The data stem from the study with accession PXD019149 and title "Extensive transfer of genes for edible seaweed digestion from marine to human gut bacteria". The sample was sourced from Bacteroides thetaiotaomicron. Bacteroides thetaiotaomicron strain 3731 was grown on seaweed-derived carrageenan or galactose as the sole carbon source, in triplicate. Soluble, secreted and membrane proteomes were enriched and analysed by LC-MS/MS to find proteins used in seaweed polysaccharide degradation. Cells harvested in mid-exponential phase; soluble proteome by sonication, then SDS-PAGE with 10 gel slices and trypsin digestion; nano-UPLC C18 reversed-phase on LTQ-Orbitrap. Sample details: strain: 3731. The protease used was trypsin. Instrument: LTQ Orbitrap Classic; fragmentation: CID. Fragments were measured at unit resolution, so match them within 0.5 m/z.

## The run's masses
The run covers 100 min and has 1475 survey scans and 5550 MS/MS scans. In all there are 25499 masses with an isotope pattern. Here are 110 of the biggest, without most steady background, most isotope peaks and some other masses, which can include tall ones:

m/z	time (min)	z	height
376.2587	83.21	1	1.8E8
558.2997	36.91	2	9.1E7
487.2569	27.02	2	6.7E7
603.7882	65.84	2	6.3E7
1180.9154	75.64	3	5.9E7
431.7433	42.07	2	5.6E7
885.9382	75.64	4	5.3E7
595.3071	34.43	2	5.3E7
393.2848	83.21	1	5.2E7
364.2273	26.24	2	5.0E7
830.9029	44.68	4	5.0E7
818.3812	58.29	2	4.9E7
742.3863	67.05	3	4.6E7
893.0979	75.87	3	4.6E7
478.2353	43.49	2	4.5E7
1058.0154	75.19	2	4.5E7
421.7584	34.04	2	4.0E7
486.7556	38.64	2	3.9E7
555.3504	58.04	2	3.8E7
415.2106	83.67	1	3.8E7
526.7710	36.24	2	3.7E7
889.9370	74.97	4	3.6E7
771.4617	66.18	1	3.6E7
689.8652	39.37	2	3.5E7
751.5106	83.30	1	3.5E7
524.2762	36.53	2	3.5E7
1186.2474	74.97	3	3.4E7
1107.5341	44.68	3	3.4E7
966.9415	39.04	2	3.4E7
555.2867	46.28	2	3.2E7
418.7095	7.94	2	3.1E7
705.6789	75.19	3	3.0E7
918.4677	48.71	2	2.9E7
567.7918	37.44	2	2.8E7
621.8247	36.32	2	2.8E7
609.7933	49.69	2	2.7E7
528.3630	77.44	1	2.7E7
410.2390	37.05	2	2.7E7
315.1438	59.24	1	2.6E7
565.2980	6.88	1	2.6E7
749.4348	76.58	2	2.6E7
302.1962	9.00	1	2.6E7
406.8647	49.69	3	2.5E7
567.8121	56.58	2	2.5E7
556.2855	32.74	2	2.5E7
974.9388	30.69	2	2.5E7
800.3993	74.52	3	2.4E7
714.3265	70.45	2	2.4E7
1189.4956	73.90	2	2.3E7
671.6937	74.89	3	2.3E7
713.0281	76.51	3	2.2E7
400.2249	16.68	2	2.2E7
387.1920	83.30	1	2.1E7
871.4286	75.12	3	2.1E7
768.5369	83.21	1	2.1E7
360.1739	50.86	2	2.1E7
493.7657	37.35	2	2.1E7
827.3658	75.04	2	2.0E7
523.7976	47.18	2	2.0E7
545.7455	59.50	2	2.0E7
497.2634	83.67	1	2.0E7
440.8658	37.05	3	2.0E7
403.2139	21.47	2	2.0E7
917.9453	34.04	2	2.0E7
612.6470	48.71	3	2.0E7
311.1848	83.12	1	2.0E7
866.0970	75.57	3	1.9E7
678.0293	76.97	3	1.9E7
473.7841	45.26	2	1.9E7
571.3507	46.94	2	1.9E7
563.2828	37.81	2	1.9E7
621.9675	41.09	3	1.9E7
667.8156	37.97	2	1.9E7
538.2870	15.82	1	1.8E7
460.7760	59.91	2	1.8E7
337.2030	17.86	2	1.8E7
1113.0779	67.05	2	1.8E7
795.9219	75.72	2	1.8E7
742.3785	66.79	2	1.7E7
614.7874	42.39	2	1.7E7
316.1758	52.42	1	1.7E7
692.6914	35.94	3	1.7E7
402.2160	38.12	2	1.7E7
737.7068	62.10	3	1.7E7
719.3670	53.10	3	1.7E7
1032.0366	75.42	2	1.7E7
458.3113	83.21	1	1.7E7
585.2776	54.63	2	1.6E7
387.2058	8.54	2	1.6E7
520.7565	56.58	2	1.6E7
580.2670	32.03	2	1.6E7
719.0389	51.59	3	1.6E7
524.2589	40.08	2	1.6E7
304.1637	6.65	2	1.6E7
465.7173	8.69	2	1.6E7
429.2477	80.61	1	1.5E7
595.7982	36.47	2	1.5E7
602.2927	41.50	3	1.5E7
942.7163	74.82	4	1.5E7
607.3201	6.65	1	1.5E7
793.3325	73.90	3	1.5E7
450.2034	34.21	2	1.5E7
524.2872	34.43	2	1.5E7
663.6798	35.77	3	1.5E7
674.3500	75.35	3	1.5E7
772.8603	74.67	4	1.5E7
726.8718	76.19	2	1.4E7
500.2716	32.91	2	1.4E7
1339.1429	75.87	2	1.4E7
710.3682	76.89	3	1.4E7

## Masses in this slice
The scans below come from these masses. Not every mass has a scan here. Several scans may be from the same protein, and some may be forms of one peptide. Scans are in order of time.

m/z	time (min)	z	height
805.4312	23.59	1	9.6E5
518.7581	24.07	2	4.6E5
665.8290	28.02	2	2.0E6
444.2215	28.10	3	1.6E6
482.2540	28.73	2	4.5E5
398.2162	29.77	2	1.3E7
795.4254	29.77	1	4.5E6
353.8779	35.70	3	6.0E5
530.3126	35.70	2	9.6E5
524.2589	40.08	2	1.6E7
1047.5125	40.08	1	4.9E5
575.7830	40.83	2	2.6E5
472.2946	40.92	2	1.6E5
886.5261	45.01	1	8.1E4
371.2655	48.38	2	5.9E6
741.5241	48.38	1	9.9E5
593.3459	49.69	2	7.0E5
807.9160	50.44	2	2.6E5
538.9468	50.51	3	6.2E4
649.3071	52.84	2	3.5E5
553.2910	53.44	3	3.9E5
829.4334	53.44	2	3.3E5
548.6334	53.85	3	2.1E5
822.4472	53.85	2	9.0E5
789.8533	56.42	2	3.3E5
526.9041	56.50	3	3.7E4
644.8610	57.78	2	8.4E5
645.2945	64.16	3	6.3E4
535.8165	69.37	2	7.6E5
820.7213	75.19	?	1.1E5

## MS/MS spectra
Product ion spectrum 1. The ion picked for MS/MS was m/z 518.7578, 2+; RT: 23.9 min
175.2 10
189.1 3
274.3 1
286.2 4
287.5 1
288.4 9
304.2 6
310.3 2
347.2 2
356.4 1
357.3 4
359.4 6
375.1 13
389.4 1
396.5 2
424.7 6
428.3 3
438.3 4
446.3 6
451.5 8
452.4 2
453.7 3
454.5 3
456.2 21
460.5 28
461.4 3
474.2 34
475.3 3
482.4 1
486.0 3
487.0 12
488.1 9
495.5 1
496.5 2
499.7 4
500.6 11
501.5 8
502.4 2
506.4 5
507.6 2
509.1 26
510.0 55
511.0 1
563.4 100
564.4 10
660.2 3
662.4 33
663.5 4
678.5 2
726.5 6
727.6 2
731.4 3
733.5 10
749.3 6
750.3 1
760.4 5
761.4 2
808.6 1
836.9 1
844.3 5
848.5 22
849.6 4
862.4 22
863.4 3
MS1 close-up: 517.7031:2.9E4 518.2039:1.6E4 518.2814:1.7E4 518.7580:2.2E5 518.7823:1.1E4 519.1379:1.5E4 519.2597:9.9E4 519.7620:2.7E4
Peak labels:
m/z 175.2: y1+ +R
m/z 288.4: y2+ +I
m/z 359.4: y3+ +A
m/z 506.4: y4+ +M(ox)
m/z 563.4: y5+ +G
m/z 662.4: y6+ +V
m/z 733.5: y7+ +A
m/z 848.5: y8+ +D
m/z 424.7: y8++
m/z 189.1: b2+ +TS
m/z 304.2: b3+ +D
m/z 375.1: b4+ +A
m/z 474.2: b5+ +V
m/z 749.3: b8+ +GM(ox)A
m/z 862.4: b9+ +I
m/z 286.2: b3-H2O+
m/z 357.3: b4-H2O+
m/z 456.2: b5-H2O+
m/z 731.4: b8-H2O+
m/z 347.2: a4+
m/z 446.3: a5+
m/z 510.0: p-H2O++
m/z 475.3: b5+ iso1
m/z 564.4: y5+ iso1
m/z 663.5: y6+ iso1
m/z 750.3: b8+ iso1
m/z 849.6: y8+ iso1
m/z 863.4: b9+ iso1
Match: TSDAVGM(ox)AIR - 99%
Source protein: BFN domain-containing protein (BatF92_08140, A0A679HJ87)

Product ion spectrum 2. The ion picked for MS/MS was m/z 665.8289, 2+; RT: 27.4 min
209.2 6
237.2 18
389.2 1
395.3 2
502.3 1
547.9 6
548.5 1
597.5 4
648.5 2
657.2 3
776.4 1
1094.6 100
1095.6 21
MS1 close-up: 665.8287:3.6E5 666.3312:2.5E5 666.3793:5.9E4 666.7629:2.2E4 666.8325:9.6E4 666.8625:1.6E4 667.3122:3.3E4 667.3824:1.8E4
Peak labels:
m/z 1094.6: y10+
m/z 547.9: y10++
m/z 597.5: y11++ +V
m/z 237.2: b2+ +HV
m/z 209.2: a2+
m/z 1095.6: y10+ iso1
Match: HVPSAFNSQSTR - 60%
Source protein: Nitroreductase family protein (DW780_20810, A0A414HF08), if the peptide is right

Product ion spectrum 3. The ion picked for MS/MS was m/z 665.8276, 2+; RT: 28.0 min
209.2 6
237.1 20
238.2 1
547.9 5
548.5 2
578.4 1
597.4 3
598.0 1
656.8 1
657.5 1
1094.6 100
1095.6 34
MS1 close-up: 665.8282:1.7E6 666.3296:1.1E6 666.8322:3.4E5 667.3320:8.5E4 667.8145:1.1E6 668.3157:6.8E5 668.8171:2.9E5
Peak labels:
m/z 578.4: y5+
m/z 1094.6: y10+
m/z 547.9: y10++
m/z 597.4: y11++ +V
m/z 237.1: b2+ +HV
m/z 209.2: a2+
m/z 1095.6: y10+ iso1
Match: HVPSAFNSQSTR - 90%
Source protein: Nitroreductase family protein (DW780_20810, A0A414HF08)

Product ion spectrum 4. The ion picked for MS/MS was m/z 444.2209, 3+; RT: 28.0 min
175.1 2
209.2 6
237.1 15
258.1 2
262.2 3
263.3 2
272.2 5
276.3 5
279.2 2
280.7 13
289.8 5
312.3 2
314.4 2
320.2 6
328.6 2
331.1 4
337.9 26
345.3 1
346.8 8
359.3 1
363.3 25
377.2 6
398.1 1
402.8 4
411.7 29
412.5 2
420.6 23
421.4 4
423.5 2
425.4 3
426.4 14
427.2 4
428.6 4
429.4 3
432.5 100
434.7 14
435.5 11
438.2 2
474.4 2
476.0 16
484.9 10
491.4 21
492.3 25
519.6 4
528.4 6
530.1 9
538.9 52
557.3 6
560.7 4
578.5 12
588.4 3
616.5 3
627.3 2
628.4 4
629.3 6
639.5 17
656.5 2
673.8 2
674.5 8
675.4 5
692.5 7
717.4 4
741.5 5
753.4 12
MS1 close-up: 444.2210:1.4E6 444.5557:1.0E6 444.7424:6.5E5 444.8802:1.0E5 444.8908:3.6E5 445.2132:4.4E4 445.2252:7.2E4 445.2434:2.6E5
Peak labels:
m/z 276.3: y2+ +TR
m/z 363.3: y3+ +S
m/z 491.4: y4+ +Q
m/z 578.5: y5+ +S
m/z 289.8: y5++
m/z 692.5: y6+ +N
m/z 346.8: y6++
m/z 237.1: b2+ +HV
m/z 492.3: b5+ +PSA
m/z 639.5: b6+ +F
m/z 753.4: b7+ +N
m/z 377.2: b7++
m/z 484.9: b9++ +SQ
m/z 528.4: b10++ +S
m/z 337.9: y6-H2O++
m/z 538.9: y10-H2O++
m/z 476.0: b9-H2O++
m/z 209.2: a2+
m/z 420.6: y7++ or b8++
Match: HVPSAFNSQSTR - 99%
Source protein: Nitroreductase family protein (DW780_20810, A0A414HF08)

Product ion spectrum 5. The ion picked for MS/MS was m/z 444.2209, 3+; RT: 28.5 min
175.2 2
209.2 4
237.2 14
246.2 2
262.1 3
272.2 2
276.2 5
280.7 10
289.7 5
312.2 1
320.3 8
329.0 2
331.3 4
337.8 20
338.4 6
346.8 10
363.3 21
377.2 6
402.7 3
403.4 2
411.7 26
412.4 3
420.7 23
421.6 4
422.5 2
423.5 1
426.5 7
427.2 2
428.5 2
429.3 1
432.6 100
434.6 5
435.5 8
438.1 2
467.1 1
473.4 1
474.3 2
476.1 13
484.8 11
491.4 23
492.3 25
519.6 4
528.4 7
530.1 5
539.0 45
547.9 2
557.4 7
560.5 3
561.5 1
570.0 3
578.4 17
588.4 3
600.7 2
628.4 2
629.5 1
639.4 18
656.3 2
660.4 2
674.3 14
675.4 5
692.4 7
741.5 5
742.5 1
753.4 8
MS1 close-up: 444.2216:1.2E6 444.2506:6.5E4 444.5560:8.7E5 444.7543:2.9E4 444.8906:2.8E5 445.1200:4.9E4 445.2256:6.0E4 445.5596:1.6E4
Same precursor as scan 4. Recurring here: scan 4's b10++, y2+, y3+, y4+, y5+, y5++, y6+ and y6++.
Peak labels:
m/z 276.2: y2+ +TR
m/z 363.3: y3+ +S
m/z 491.4: y4+ +Q
m/z 578.4: y5+ +S
m/z 289.7: y5++
m/z 692.4: y6+ +N
m/z 346.8: y6++
m/z 237.2: b2+ +HV
m/z 492.3: b5+ +PSA
m/z 639.4: b6+ +F
m/z 320.3: b6++
m/z 753.4: b7+ +N
m/z 377.2: b7++
m/z 484.8: b9++ +SQ
m/z 528.4: b10++ +S
m/z 674.3: y6-H2O+
m/z 337.8: y6-H2O++
m/z 539.0: y10-H2O++
m/z 209.2: a2+
m/z 420.7: b8++ or y7++
Match: HVPSAFNSQSTR - 99%
Source protein: Nitroreductase family protein (DW780_20810, A0A414HF08)

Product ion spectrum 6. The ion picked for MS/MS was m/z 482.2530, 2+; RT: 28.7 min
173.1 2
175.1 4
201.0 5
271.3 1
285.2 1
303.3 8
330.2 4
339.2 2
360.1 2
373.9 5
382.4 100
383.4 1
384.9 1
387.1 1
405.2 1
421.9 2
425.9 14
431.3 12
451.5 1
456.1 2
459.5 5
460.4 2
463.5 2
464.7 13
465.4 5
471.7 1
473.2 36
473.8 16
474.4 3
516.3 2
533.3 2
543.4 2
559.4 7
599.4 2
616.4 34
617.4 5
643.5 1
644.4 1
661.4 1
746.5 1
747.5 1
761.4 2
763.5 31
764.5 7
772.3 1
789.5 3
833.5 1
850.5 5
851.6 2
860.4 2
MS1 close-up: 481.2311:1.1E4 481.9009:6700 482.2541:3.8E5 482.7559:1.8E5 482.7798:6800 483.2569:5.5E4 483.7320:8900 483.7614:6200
Peak labels:
m/z 175.1: y1+ +R
m/z 303.3: y2+ +Q
m/z 431.3: y3+ +Q
m/z 559.4: y4+ +Q
m/z 616.4: y5+ +G
m/z 763.5: y6+ +F
m/z 382.4: y6++
m/z 850.5: y7+ +S
m/z 425.9: y7++
m/z 533.3: b5+
m/z 789.5: b7+ +QQ
m/z 330.2: b3-H2O+
m/z 516.3: b5-NH3+
m/z 173.1: a2+
m/z 761.4: a7+
m/z 473.2: p-H2O++
m/z 617.4: y5+ iso1
m/z 764.5: y6+ iso1
m/z 851.6: y7+ iso1
Match: LSFGQQQR - 99%
Source protein: ATP-binding cassette domain-containing protein (GAN93_09640, A0A7J5JNC0)

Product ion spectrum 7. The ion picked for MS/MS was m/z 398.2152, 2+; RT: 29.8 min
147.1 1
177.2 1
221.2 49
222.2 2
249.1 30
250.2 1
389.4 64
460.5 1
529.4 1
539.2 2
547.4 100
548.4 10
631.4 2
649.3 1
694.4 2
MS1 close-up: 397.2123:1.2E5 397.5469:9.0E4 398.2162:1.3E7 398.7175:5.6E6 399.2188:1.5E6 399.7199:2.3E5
Peak labels:
m/z 147.1: y1+ +K
m/z 547.4: y5+
m/z 694.4: y6+ +F
m/z 249.1: b2+ +TF
m/z 631.4: b6-H2O+
m/z 221.2: a2+
m/z 389.4: p-H2O++
m/z 548.4: y5+ iso1
Match: TFSEALK - 99%
Source protein: Nitroreductase family protein (DW780_20810, A0A414HF08)

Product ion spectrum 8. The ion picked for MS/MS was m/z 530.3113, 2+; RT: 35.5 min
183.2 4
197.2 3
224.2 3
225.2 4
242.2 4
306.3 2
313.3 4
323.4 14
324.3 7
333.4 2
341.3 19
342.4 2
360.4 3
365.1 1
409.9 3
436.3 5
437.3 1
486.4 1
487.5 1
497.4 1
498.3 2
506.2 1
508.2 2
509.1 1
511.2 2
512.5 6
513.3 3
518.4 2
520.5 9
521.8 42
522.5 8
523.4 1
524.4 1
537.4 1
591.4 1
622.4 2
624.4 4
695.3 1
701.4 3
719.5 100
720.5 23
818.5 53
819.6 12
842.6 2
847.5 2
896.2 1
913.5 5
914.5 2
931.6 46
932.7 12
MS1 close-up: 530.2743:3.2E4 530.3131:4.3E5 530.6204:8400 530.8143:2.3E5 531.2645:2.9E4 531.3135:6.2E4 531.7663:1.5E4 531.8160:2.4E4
Peak labels:
m/z 436.3: y4+
m/z 719.5: y7+ +PGE
m/z 360.4: y7++
m/z 818.5: y8+ +V
m/z 409.9: y8++
m/z 931.6: y9+ +I
m/z 242.2: b2+ +KI
m/z 341.3: b3+ +V
m/z 624.4: b6+ +PGE
m/z 842.6: b8+ +AF
m/z 701.4: y7-H2O+
m/z 224.2: b2-H2O+
m/z 225.2: b2-NH3+
m/z 323.4: b3-H2O+
m/z 313.3: a3+
m/z 521.8: p-H2O++
m/z 437.3: y4+ iso1
m/z 720.5: y7+ iso1
m/z 819.6: y8+ iso1
m/z 932.7: y9+ iso1
Match: KIVPGEAFAK - 99%
Source protein: Nitroreductase family protein (DW780_20810, A0A414HF08)

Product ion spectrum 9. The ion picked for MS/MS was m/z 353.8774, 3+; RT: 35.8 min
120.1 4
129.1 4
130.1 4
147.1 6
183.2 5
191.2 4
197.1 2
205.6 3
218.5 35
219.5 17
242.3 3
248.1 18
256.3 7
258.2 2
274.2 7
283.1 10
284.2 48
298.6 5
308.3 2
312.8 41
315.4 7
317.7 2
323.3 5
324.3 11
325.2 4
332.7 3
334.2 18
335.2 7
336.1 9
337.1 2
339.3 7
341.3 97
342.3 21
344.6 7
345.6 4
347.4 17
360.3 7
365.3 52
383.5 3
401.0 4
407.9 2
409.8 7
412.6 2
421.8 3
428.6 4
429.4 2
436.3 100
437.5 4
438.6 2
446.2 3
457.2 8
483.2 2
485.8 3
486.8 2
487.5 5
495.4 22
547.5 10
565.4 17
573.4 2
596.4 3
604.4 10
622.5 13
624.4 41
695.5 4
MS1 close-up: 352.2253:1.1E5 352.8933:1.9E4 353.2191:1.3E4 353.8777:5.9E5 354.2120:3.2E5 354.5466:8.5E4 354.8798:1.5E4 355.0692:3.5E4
The same neutral mass as scan 8, in a different charge state and at about the same time. Recurring here: scan 8's b2+, b3+, b6+, y4+, y7++ and y8++.
Peak labels:
m/z 365.3: y3+ +FAK
m/z 436.3: y4+ +A
m/z 565.4: y5+ +E
m/z 283.1: y5++
m/z 622.5: y6+ +G
m/z 360.3: y7++ +P
m/z 409.8: y8++ +V
m/z 242.3: b2+ +KI
m/z 341.3: b3+ +V
m/z 495.4: b5+ +PG
m/z 248.1: b5++
m/z 624.4: b6+ +E
m/z 312.8: b6++
m/z 695.5: b7+ +A
m/z 604.4: y6-H2O+
m/z 324.3: b3-NH3+
m/z 120.1: imm F
m/z 437.5: y4+ iso1
Match: KIVPGEAFAK - 99%
Source protein: Nitroreductase family protein (DW780_20810, A0A414HF08)

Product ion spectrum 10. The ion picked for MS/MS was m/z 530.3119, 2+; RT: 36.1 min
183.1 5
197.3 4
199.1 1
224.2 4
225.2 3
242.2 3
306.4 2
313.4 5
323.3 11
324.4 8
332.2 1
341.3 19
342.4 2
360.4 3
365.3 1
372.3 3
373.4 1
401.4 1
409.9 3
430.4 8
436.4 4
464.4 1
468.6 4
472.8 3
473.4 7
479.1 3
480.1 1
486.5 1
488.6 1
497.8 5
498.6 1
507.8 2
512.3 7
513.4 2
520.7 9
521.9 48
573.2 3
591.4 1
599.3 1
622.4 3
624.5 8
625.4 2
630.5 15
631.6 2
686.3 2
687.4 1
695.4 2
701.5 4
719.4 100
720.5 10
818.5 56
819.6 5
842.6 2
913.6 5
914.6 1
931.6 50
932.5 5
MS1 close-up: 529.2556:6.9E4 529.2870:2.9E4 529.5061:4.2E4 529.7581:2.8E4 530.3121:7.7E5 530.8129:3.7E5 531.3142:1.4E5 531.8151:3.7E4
The same neutral mass as scan 9, at another charge and at about the same time. Recurring here: that scan's b3+, b6+, b7+, y3+, y4+, y6+, y7++ and y8++.
Peak labels:
m/z 365.3: y3+ +FAK
m/z 436.4: y4+ +A
m/z 622.4: y6+ +GE
m/z 719.4: y7+ +P
m/z 360.4: y7++
m/z 818.5: y8+ +V
m/z 409.9: y8++
m/z 931.6: y9+ +I
m/z 242.2: b2+ +KI
m/z 341.3: b3+ +V
m/z 624.5: b6+ +PGE
m/z 695.4: b7+ +A
m/z 842.6: b8+ +F
m/z 701.5: y7-H2O+
m/z 224.2: b2-H2O+
m/z 323.3: b3-H2O+
m/z 313.4: a3+
m/z 625.4: b6+ iso1
m/z 720.5: y7+ iso1
m/z 819.6: y8+ iso1
m/z 932.5: y9+ iso1
Match: KIVPGEAFAK - 99%
Source protein: Nitroreductase family protein (DW780_20810, A0A414HF08)

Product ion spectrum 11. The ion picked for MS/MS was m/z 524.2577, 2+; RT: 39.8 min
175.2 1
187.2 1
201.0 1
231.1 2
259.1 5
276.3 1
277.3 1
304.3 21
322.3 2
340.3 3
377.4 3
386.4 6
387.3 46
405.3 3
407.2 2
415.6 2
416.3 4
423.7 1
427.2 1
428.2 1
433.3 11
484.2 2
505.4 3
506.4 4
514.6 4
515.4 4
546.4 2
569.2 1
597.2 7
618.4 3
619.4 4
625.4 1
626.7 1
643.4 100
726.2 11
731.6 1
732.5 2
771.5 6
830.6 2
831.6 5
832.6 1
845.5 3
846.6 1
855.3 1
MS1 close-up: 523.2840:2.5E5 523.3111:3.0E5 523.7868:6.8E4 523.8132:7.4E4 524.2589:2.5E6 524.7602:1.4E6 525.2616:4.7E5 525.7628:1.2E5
Peak labels:
m/z 175.2: y1+ +R
m/z 304.3: y2+ +E
m/z 433.3: y3+ +E
m/z 643.4: y5+ +PL
m/z 322.3: y5++
m/z 771.5: y6+ +Q
m/z 386.4: y6++
m/z 405.3: b3+ +EFQ
m/z 416.3: y3-NH3+
m/z 259.1: b2-H2O+
m/z 387.3: b3-H2O+
m/z 845.5: a7+
Match: EFQPLEER - 99%
Source protein: Nitroreductase family protein (DW780_20810, A0A414HF08)

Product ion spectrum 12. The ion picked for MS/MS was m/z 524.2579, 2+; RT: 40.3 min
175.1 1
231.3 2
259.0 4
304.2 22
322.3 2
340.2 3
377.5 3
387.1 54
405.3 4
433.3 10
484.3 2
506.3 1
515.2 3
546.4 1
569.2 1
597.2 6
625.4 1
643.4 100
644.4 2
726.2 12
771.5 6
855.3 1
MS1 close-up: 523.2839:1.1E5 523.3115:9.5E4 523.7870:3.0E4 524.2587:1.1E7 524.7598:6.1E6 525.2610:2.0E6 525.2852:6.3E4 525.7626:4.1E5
The same precursor as scan 11. Recurring here: that scan's b3+, y2+, y3+, y5+ and y6+.
Peak labels:
m/z 304.2: y2+ +ER
m/z 433.3: y3+ +E
m/z 643.4: y5+ +PL
m/z 771.5: y6+ +Q
m/z 405.3: b3+ +EFQ
m/z 625.4: y5-H2O+
m/z 387.1: b3-H2O+
m/z 484.3: b4-H2O+
m/z 597.2: b5-H2O+
m/z 515.2: p-H2O++
m/z 644.4: y5+ iso1
Match: EFQPLEER - 99%
Source protein: Nitroreductase family protein (DW780_20810, A0A414HF08)

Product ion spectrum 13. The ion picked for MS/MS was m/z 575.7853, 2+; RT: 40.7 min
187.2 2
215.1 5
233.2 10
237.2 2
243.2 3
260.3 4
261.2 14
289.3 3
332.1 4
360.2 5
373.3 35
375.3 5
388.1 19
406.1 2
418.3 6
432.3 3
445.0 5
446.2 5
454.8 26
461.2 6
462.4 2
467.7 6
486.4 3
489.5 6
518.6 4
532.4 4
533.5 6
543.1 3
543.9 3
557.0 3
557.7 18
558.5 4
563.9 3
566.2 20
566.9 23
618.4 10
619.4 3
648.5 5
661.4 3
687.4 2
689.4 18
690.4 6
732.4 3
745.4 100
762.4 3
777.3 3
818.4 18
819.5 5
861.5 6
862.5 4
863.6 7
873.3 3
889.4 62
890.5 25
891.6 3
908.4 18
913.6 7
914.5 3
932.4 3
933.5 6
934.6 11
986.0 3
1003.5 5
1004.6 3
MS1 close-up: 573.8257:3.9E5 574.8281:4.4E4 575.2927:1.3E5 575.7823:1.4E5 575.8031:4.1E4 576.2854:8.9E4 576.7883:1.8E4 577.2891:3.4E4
Peak labels:
m/z 260.3: y2+ +LK
m/z 375.3: y3+ +D
m/z 533.5: y5+ +SA
m/z 648.5: y6+ +D
m/z 745.4: y7+ +P
m/z 373.3: y7++
m/z 908.4: y8+ +Y
m/z 454.8: y8++
m/z 406.1: b3+ +EIY
m/z 618.4: b5+ +PD
m/z 1003.5: y9-H2O+
m/z 388.1: b3-H2O+
m/z 687.4: b6-H2O+
m/z 215.1: a2+
m/z 566.9: p-H2O++
m/z 619.4: b5+ iso1
Match: EIYPDSADLK - 99%
Source protein: S49 family peptidase (DW780_05065, A0A414HSI1)

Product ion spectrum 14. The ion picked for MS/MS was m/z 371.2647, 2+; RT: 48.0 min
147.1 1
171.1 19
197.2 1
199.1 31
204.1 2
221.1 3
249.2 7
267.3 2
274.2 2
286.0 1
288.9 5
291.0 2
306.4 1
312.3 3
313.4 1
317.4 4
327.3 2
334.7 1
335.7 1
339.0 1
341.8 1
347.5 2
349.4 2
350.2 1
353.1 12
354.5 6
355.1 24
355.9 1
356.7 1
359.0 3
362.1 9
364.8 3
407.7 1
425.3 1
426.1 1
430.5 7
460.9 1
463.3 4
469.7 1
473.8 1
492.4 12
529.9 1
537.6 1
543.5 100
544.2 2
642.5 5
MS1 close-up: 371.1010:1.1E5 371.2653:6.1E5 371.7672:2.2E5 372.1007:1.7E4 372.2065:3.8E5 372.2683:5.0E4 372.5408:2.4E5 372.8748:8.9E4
Peak labels:
m/z 204.1: y2+ +GK
m/z 317.4: y3+ +L
m/z 430.5: y4+ +L
m/z 543.5: y5+ +L
m/z 642.5: y6+ +V
m/z 199.1: b2+ +VV
m/z 312.3: b3+ +L
m/z 171.1: a2+
m/z 362.1: p-H2O++
Match: VVLLLGK - 99%
Source protein: Nitroreductase family protein (DW780_20810, A0A414HF08)

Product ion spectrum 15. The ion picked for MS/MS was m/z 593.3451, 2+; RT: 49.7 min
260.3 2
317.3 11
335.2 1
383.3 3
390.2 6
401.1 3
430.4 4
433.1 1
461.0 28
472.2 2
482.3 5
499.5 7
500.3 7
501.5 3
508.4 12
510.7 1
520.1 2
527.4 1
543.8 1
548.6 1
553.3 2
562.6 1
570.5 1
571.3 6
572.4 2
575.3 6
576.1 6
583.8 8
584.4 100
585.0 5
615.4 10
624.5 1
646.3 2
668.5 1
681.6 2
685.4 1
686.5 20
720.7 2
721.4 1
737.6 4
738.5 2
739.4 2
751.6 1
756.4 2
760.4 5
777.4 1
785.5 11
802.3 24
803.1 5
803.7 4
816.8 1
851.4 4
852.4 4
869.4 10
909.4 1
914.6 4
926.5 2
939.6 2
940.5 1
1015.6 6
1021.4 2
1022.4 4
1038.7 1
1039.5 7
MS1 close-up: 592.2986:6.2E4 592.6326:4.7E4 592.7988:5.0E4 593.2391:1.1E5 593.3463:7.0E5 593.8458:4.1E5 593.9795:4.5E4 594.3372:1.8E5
Peak labels:
m/z 317.3: y3+ +GLK
m/z 430.4: y4+ +I
m/z 615.4: y6+ +NA
m/z 686.5: y7+ +A
m/z 785.5: y8+ +V
m/z 914.6: y9+ +E
m/z 1015.6: y10+ +T
m/z 508.4: y10++
m/z 401.1: b4+
m/z 500.3: b5+ +V
m/z 571.3: b6+ +A
m/z 756.4: b8+ +NA
m/z 869.4: b9+ +I
m/z 1039.5: b11+ +GL
m/z 383.3: b4-H2O+
m/z 482.3: b5-H2O+
m/z 553.3: b6-H2O+
m/z 851.4: b9-H2O+
m/z 584.4: p-H2O++
m/z 572.4: b6+ iso1
Match: VATEVANAIGLK - 99%
Source protein: Ribosomal RNA small subunit methyltransferase G (rsmG, Q8A8M2)

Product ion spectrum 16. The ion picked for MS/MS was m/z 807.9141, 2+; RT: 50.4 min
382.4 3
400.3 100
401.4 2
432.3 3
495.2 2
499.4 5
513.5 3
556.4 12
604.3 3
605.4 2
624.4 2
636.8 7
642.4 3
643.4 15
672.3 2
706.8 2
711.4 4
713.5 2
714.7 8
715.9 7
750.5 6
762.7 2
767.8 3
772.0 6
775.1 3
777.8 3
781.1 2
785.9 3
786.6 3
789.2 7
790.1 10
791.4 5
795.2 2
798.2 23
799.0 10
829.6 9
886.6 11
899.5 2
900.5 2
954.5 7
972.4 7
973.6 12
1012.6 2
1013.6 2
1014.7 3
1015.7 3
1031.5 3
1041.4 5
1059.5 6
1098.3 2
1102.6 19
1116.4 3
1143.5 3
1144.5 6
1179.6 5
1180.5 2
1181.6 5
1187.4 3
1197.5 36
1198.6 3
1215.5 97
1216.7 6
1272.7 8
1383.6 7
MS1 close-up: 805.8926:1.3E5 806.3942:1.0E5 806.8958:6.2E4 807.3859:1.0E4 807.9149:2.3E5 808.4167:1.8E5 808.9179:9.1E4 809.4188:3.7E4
Peak labels:
m/z 499.4: y5+
m/z 556.4: y6+ +G
m/z 643.4: y7+ +S
m/z 829.6: y8+ +W
m/z 886.6: y9+ +G
m/z 973.6: y10+ +S
m/z 1102.6: y11+ +E
m/z 1215.5: y12+ +I
m/z 1272.7: y13+ +G
m/z 513.5: b6+
m/z 642.4: b7+ +E
m/z 786.6: b9+ +SG
m/z 972.4: b10+ +W
m/z 1059.5: b11+ +S
m/z 1383.6: b15+
m/z 495.2: b6-H2O+
m/z 624.4: b7-H2O+
m/z 711.4: b8-H2O+
m/z 954.5: b10-H2O+
m/z 1041.4: b11-H2O+
m/z 1197.5: b13-H2O+
m/z 400.3: y4+ or b5+
m/z 1216.7: y12+ iso1
Match: IASAGIESGWSGVPAGR - 99%
Source protein: Bacterial Ig-like domain (Group 2) (BatF92_33430, A0A679HBC1)

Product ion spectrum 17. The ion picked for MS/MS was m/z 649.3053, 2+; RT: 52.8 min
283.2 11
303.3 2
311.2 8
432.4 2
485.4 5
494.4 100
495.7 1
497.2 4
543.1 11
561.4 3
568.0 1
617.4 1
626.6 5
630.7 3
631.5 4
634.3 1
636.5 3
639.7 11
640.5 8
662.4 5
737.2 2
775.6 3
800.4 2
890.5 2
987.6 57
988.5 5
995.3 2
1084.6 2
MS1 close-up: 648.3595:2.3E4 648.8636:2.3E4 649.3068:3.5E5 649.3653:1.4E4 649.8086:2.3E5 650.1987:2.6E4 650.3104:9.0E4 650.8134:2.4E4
Peak labels:
m/z 303.3: y2+ +QR
m/z 432.4: y3+ +E
m/z 561.4: y4+ +E
m/z 662.4: y5+ +T
m/z 775.6: y6+ +L
m/z 987.6: y8+ +PD
m/z 494.4: y8++
m/z 311.2: b2+ +YF
m/z 636.5: b5+ +PDL
m/z 485.4: y8-H2O++
m/z 283.2: a2+
m/z 988.5: y8+ iso1
Match: YFPDLTEEQR - 99%
Source protein: Ribosomal RNA small subunit methyltransferase G (rsmG, Q8A8M2)

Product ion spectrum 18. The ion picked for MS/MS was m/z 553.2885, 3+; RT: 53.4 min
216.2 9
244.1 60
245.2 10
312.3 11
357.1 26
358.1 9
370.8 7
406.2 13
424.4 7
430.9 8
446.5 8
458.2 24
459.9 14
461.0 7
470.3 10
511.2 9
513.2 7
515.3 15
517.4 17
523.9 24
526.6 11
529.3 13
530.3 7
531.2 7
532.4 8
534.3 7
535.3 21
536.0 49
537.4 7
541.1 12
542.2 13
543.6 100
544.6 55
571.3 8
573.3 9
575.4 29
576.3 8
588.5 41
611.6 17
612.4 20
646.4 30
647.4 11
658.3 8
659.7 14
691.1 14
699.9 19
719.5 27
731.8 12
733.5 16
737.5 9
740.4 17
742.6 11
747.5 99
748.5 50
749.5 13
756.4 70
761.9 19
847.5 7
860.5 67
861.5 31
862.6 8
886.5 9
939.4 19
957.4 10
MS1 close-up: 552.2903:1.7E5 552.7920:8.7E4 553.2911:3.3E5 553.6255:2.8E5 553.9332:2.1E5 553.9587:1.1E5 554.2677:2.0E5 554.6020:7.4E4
Peak labels:
m/z 517.4: y4+
m/z 588.5: y5+ +A
m/z 719.5: y6+ +M
m/z 847.5: y7+ +Q
m/z 424.4: y7++
m/z 459.9: y8++ +A
m/z 523.9: y9++ +Q
m/z 573.3: y10++ +V
m/z 737.5: y13++ +AQE
m/z 513.2: b5+
m/z 612.4: b6+ +V
m/z 740.4: b7+ +Q
m/z 370.8: b7++
m/z 406.2: b8++ +A
m/z 939.4: b9+ +Q
m/z 470.3: b9++
m/z 536.0: b10++ +M
m/z 699.9: b13++ +AEQ
m/z 756.4: b14++ +L
m/z 691.1: b13-H2O++
m/z 747.5: b14-H2O++
Match: LAAQEVQAQMAEQLK - 90%
Source protein: Orotidine 5'-phosphate decarboxylase (pyrF, A0A139JS46)

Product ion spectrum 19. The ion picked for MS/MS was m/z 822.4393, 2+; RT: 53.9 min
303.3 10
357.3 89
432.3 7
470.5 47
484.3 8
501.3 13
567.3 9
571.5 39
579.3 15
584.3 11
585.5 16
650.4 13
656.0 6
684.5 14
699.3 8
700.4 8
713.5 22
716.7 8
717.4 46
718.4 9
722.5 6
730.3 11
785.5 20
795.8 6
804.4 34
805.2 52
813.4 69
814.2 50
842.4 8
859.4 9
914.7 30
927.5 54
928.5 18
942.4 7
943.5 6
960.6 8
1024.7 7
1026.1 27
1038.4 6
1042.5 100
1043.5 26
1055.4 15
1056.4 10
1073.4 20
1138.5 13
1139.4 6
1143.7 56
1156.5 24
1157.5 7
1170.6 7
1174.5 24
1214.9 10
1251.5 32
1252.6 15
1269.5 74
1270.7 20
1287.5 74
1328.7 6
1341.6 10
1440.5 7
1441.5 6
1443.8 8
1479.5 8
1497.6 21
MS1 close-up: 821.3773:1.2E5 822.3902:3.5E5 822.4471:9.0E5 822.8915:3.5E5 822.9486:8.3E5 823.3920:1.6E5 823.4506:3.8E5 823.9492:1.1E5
Peak labels:
m/z 357.3: y3+ +PIK
m/z 470.5: y4+ +L
m/z 571.5: y5+ +T
m/z 684.5: y6+ +L
m/z 785.5: y7+ +T
m/z 914.7: y8+ +E
m/z 1042.5: y9+ +Q
m/z 1143.7: y10+ +T
m/z 1214.9: y11+ +A
m/z 1328.7: y12+ +N
m/z 1443.8: y13+ +D
m/z 722.5: y13++
m/z 501.3: b5+
m/z 730.3: b7+ +TQ
m/z 859.4: b8+ +E
m/z 960.6: b9+ +T
m/z 1073.4: b10+ +L
m/z 1174.5: b11+ +T
m/z 1287.5: b12+ +L
m/z 1497.6: b14+ +PI
m/z 1024.7: y9-H2O+
m/z 656.0: y12-H2O++
m/z 484.3: b5-NH3+
m/z 584.3: b6-H2O+
m/z 842.4: b8-NH3+
m/z 942.4: b9-H2O+
m/z 1055.4: b10-H2O+
m/z 1156.5: b11-H2O+
m/z 713.5: y13-H2O++ or b7-NH3+
m/z 813.4: p-H2O++
m/z 1043.5: y9+ iso1
m/z 1056.4: b10-H2O+ iso1
Match: VTDNATQETLTLPIK - 90%
Source protein: Bacterial Ig-like domain (Group 2) (BatF92_33430, A0A679HBC1)

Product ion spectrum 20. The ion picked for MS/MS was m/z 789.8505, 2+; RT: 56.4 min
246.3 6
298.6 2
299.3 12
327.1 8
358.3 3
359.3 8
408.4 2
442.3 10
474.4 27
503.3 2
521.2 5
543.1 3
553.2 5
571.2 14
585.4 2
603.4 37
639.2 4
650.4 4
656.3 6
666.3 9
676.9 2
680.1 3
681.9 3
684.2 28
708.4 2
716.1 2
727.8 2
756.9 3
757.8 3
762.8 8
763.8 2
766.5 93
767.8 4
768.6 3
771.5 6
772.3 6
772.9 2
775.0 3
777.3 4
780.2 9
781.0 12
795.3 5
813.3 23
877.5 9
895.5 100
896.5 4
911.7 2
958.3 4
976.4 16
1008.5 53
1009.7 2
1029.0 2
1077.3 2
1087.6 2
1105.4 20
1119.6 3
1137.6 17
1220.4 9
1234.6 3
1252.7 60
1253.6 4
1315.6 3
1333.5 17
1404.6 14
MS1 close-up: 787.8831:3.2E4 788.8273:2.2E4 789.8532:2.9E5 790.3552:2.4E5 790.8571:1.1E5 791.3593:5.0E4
Peak labels:
m/z 246.3: y2+ +AR
m/z 359.3: y3+ +I
m/z 474.4: y4+ +D
m/z 603.4: y5+ +E
m/z 766.5: y6+ +Y
m/z 895.5: y7+ +E
m/z 1008.5: y8+ +L
m/z 1137.6: y9+ +E
m/z 1252.7: y10+ +D
m/z 708.4: y11++ +Y
m/z 327.1: b2+ +YY
m/z 442.3: b3+ +D
m/z 571.2: b4+ +E
m/z 684.2: b5+ +L
m/z 813.3: b6+ +E
m/z 976.4: b7+ +Y
m/z 1105.4: b8+ +E
m/z 1220.4: b9+ +D
m/z 1333.5: b10+ +I
m/z 1404.6: b11+ +A
m/z 585.4: y5-H2O+
m/z 877.5: y7-H2O+
m/z 1119.6: y9-H2O+
m/z 1234.6: y10-H2O+
m/z 553.2: b4-H2O+
m/z 666.3: b5-H2O+
m/z 795.3: b6-H2O+
m/z 958.3: b7-H2O+
m/z 1087.6: b8-H2O+
m/z 1315.6: b10-H2O+
m/z 299.3: a2+
m/z 543.1: a4+
m/z 656.3: a5+
m/z 781.0: p-H2O++
m/z 896.5: y7+ iso1
m/z 1009.7: y8+ iso1
m/z 1253.6: y10+ iso1
Match: YYDELEYEDIAR - 99%
Source protein: RNA polymerase sigma factor (KHY35_09900, A0A943HRK4)

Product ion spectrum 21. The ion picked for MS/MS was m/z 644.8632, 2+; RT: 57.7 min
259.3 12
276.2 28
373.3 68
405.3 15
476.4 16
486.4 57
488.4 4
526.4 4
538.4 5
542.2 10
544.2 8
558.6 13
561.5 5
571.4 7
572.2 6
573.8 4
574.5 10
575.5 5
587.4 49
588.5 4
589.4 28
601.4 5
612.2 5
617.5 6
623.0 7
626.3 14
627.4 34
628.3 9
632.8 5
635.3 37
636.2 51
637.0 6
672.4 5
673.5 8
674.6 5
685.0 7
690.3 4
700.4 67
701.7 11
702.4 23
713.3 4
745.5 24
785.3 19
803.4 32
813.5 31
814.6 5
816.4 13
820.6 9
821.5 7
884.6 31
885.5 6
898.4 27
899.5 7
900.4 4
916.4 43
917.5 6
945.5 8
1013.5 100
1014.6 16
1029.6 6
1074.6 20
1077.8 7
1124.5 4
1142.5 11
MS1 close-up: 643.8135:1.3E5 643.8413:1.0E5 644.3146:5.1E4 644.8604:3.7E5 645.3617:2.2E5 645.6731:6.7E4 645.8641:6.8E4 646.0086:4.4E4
Peak labels:
m/z 373.3: y3+ +PEK
m/z 486.4: y4+ +L
m/z 587.4: y5+ +T
m/z 700.4: y6+ +L
m/z 813.5: y7+ +I
m/z 884.6: y8+ +A
m/z 405.3: b3+ +FQE
m/z 476.4: b4+ +A
m/z 589.4: b5+ +I
m/z 702.4: b6+ +L
m/z 803.4: b7+ +T
m/z 916.4: b8+ +L
m/z 1142.5: b10+ +PE
m/z 898.4: b8-H2O+
m/z 259.3: b2-NH3+ or y2-NH3+
m/z 276.2: b2+ or y2+
m/z 1013.5: y9+ or b9+
m/z 636.2: p-H2O++
m/z 588.5: y5+ iso1
m/z 814.6: y7+ iso1
m/z 885.5: y8+ iso1
m/z 917.5: b8+ iso1
Match: FQEAILTLPEK - 99%
Source protein: RNA polymerase sigma factor (KHY35_09900, A0A943HRK4)

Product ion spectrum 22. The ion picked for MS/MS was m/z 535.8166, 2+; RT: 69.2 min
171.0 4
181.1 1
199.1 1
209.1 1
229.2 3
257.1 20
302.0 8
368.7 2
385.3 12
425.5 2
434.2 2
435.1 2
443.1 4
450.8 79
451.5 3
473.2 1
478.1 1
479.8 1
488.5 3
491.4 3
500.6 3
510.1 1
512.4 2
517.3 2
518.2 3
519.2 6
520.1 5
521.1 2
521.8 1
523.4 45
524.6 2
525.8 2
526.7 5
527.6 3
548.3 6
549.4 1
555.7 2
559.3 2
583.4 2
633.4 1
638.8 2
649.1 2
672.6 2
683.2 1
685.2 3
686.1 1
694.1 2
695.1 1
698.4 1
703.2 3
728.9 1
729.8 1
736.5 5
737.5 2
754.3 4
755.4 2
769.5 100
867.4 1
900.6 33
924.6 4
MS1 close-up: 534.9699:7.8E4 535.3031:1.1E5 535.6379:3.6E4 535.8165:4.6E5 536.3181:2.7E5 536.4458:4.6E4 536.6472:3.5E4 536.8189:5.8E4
Peak labels:
m/z 488.5: y4+
m/z 769.5: y7+ +PLA
m/z 385.3: y7++
m/z 900.6: y8+ +M
m/z 450.8: y8++
m/z 500.6: y9++ +V
m/z 171.0: b2+ +AV
m/z 302.0: b3+ +M
m/z 583.4: b6+ +PLA
m/z 924.6: b9+ +DLI
Match: AVMPLADLIK - 99%
Source protein: Ribosomal RNA small subunit methyltransferase G (rsmG, Q8A8M2)

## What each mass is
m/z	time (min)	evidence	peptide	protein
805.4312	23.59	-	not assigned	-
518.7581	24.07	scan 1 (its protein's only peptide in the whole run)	TSDAVGM(ox)AIR	BFN domain-containing protein (A0A679HJ87) (rests on one peptide)
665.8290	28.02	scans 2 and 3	HVPSAFNSQSTR	Nitroreductase family protein (A0A414HF08)
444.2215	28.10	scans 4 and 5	HVPSAFNSQSTR	Nitroreductase family protein (A0A414HF08)
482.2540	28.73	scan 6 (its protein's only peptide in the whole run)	LSFGQQQR	ATP-binding cassette domain-containing protein (A0A7J5JNC0) (rests on one peptide)
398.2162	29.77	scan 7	TFSEALK	Nitroreductase family protein (A0A414HF08)
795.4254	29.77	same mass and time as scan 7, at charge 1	TFSEALK	Nitroreductase family protein (A0A414HF08)
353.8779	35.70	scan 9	KIVPGEAFAK	Nitroreductase family protein (A0A414HF08)
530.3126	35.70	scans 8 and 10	KIVPGEAFAK	Nitroreductase family protein (A0A414HF08)
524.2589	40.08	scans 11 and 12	EFQPLEER	Nitroreductase family protein (A0A414HF08)
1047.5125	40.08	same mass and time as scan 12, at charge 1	EFQPLEER	Nitroreductase family protein (A0A414HF08)
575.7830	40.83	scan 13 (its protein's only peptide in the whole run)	EIYPDSADLK	S49 family peptidase (A0A414HSI1) (rests on one peptide)
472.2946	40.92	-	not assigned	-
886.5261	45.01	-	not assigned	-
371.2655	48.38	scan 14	VVLLLGK	Nitroreductase family protein (A0A414HF08)
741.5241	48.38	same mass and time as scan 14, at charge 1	VVLLLGK	Nitroreductase family protein (A0A414HF08)
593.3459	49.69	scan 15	VATEVANAIGLK	rsmG
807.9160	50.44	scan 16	IASAGIESGWSGVPAGR	Bacterial Ig-like domain (Group 2) (A0A679HBC1)
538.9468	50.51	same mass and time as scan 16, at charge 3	IASAGIESGWSGVPAGR	Bacterial Ig-like domain (Group 2) (A0A679HBC1)
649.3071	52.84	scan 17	YFPDLTEEQR	rsmG
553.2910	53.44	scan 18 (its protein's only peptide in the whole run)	LAAQEVQAQMAEQLK	pyrF (rests on one peptide)
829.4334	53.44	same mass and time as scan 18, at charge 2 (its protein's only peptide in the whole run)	LAAQEVQAQMAEQLK	pyrF (rests on one peptide)
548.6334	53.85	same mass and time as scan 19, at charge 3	VTDNATQETLTLPIK	Bacterial Ig-like domain (Group 2) (A0A679HBC1)
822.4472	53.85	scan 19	VTDNATQETLTLPIK	Bacterial Ig-like domain (Group 2) (A0A679HBC1)
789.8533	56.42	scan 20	YYDELEYEDIAR	RNA polymerase sigma factor (A0A943HRK4)
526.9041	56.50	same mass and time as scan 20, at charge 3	YYDELEYEDIAR	RNA polymerase sigma factor (A0A943HRK4)
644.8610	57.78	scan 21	FQEAILTLPEK	RNA polymerase sigma factor (A0A943HRK4)
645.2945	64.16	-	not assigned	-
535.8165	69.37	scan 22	AVMPLADLIK	rsmG
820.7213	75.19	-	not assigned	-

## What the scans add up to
- Scans 3, 4, 5, 7, 8, 9, 10, 11, 12 and 14: 5 peptides of Nitroreductase family protein (DW780_20810, A0A414HF08). These scans cover residues 4-10, 39-57, 72-81 and 188-195 of its 200 residues. Scan 2 may belong here too.
- Scans 15, 17 and 22: 3 peptides of Ribosomal RNA small subunit methyltransferase G (rsmG, Q8A8M2). These scans cover residues 7-16, 102-113 and 136-145 of its 206 residues.
- Scans 16 and 19: 2 peptides of Bacterial Ig-like domain (Group 2) (BatF92_33430, A0A679HBC1). These scans cover residues 65-81 and 97-111 of its 274 residues.
- Scans 20 and 21: 2 peptides of RNA polymerase sigma factor (KHY35_09900, A0A943HRK4). These scans cover residues 121-131 and 140-151 of its 178 residues.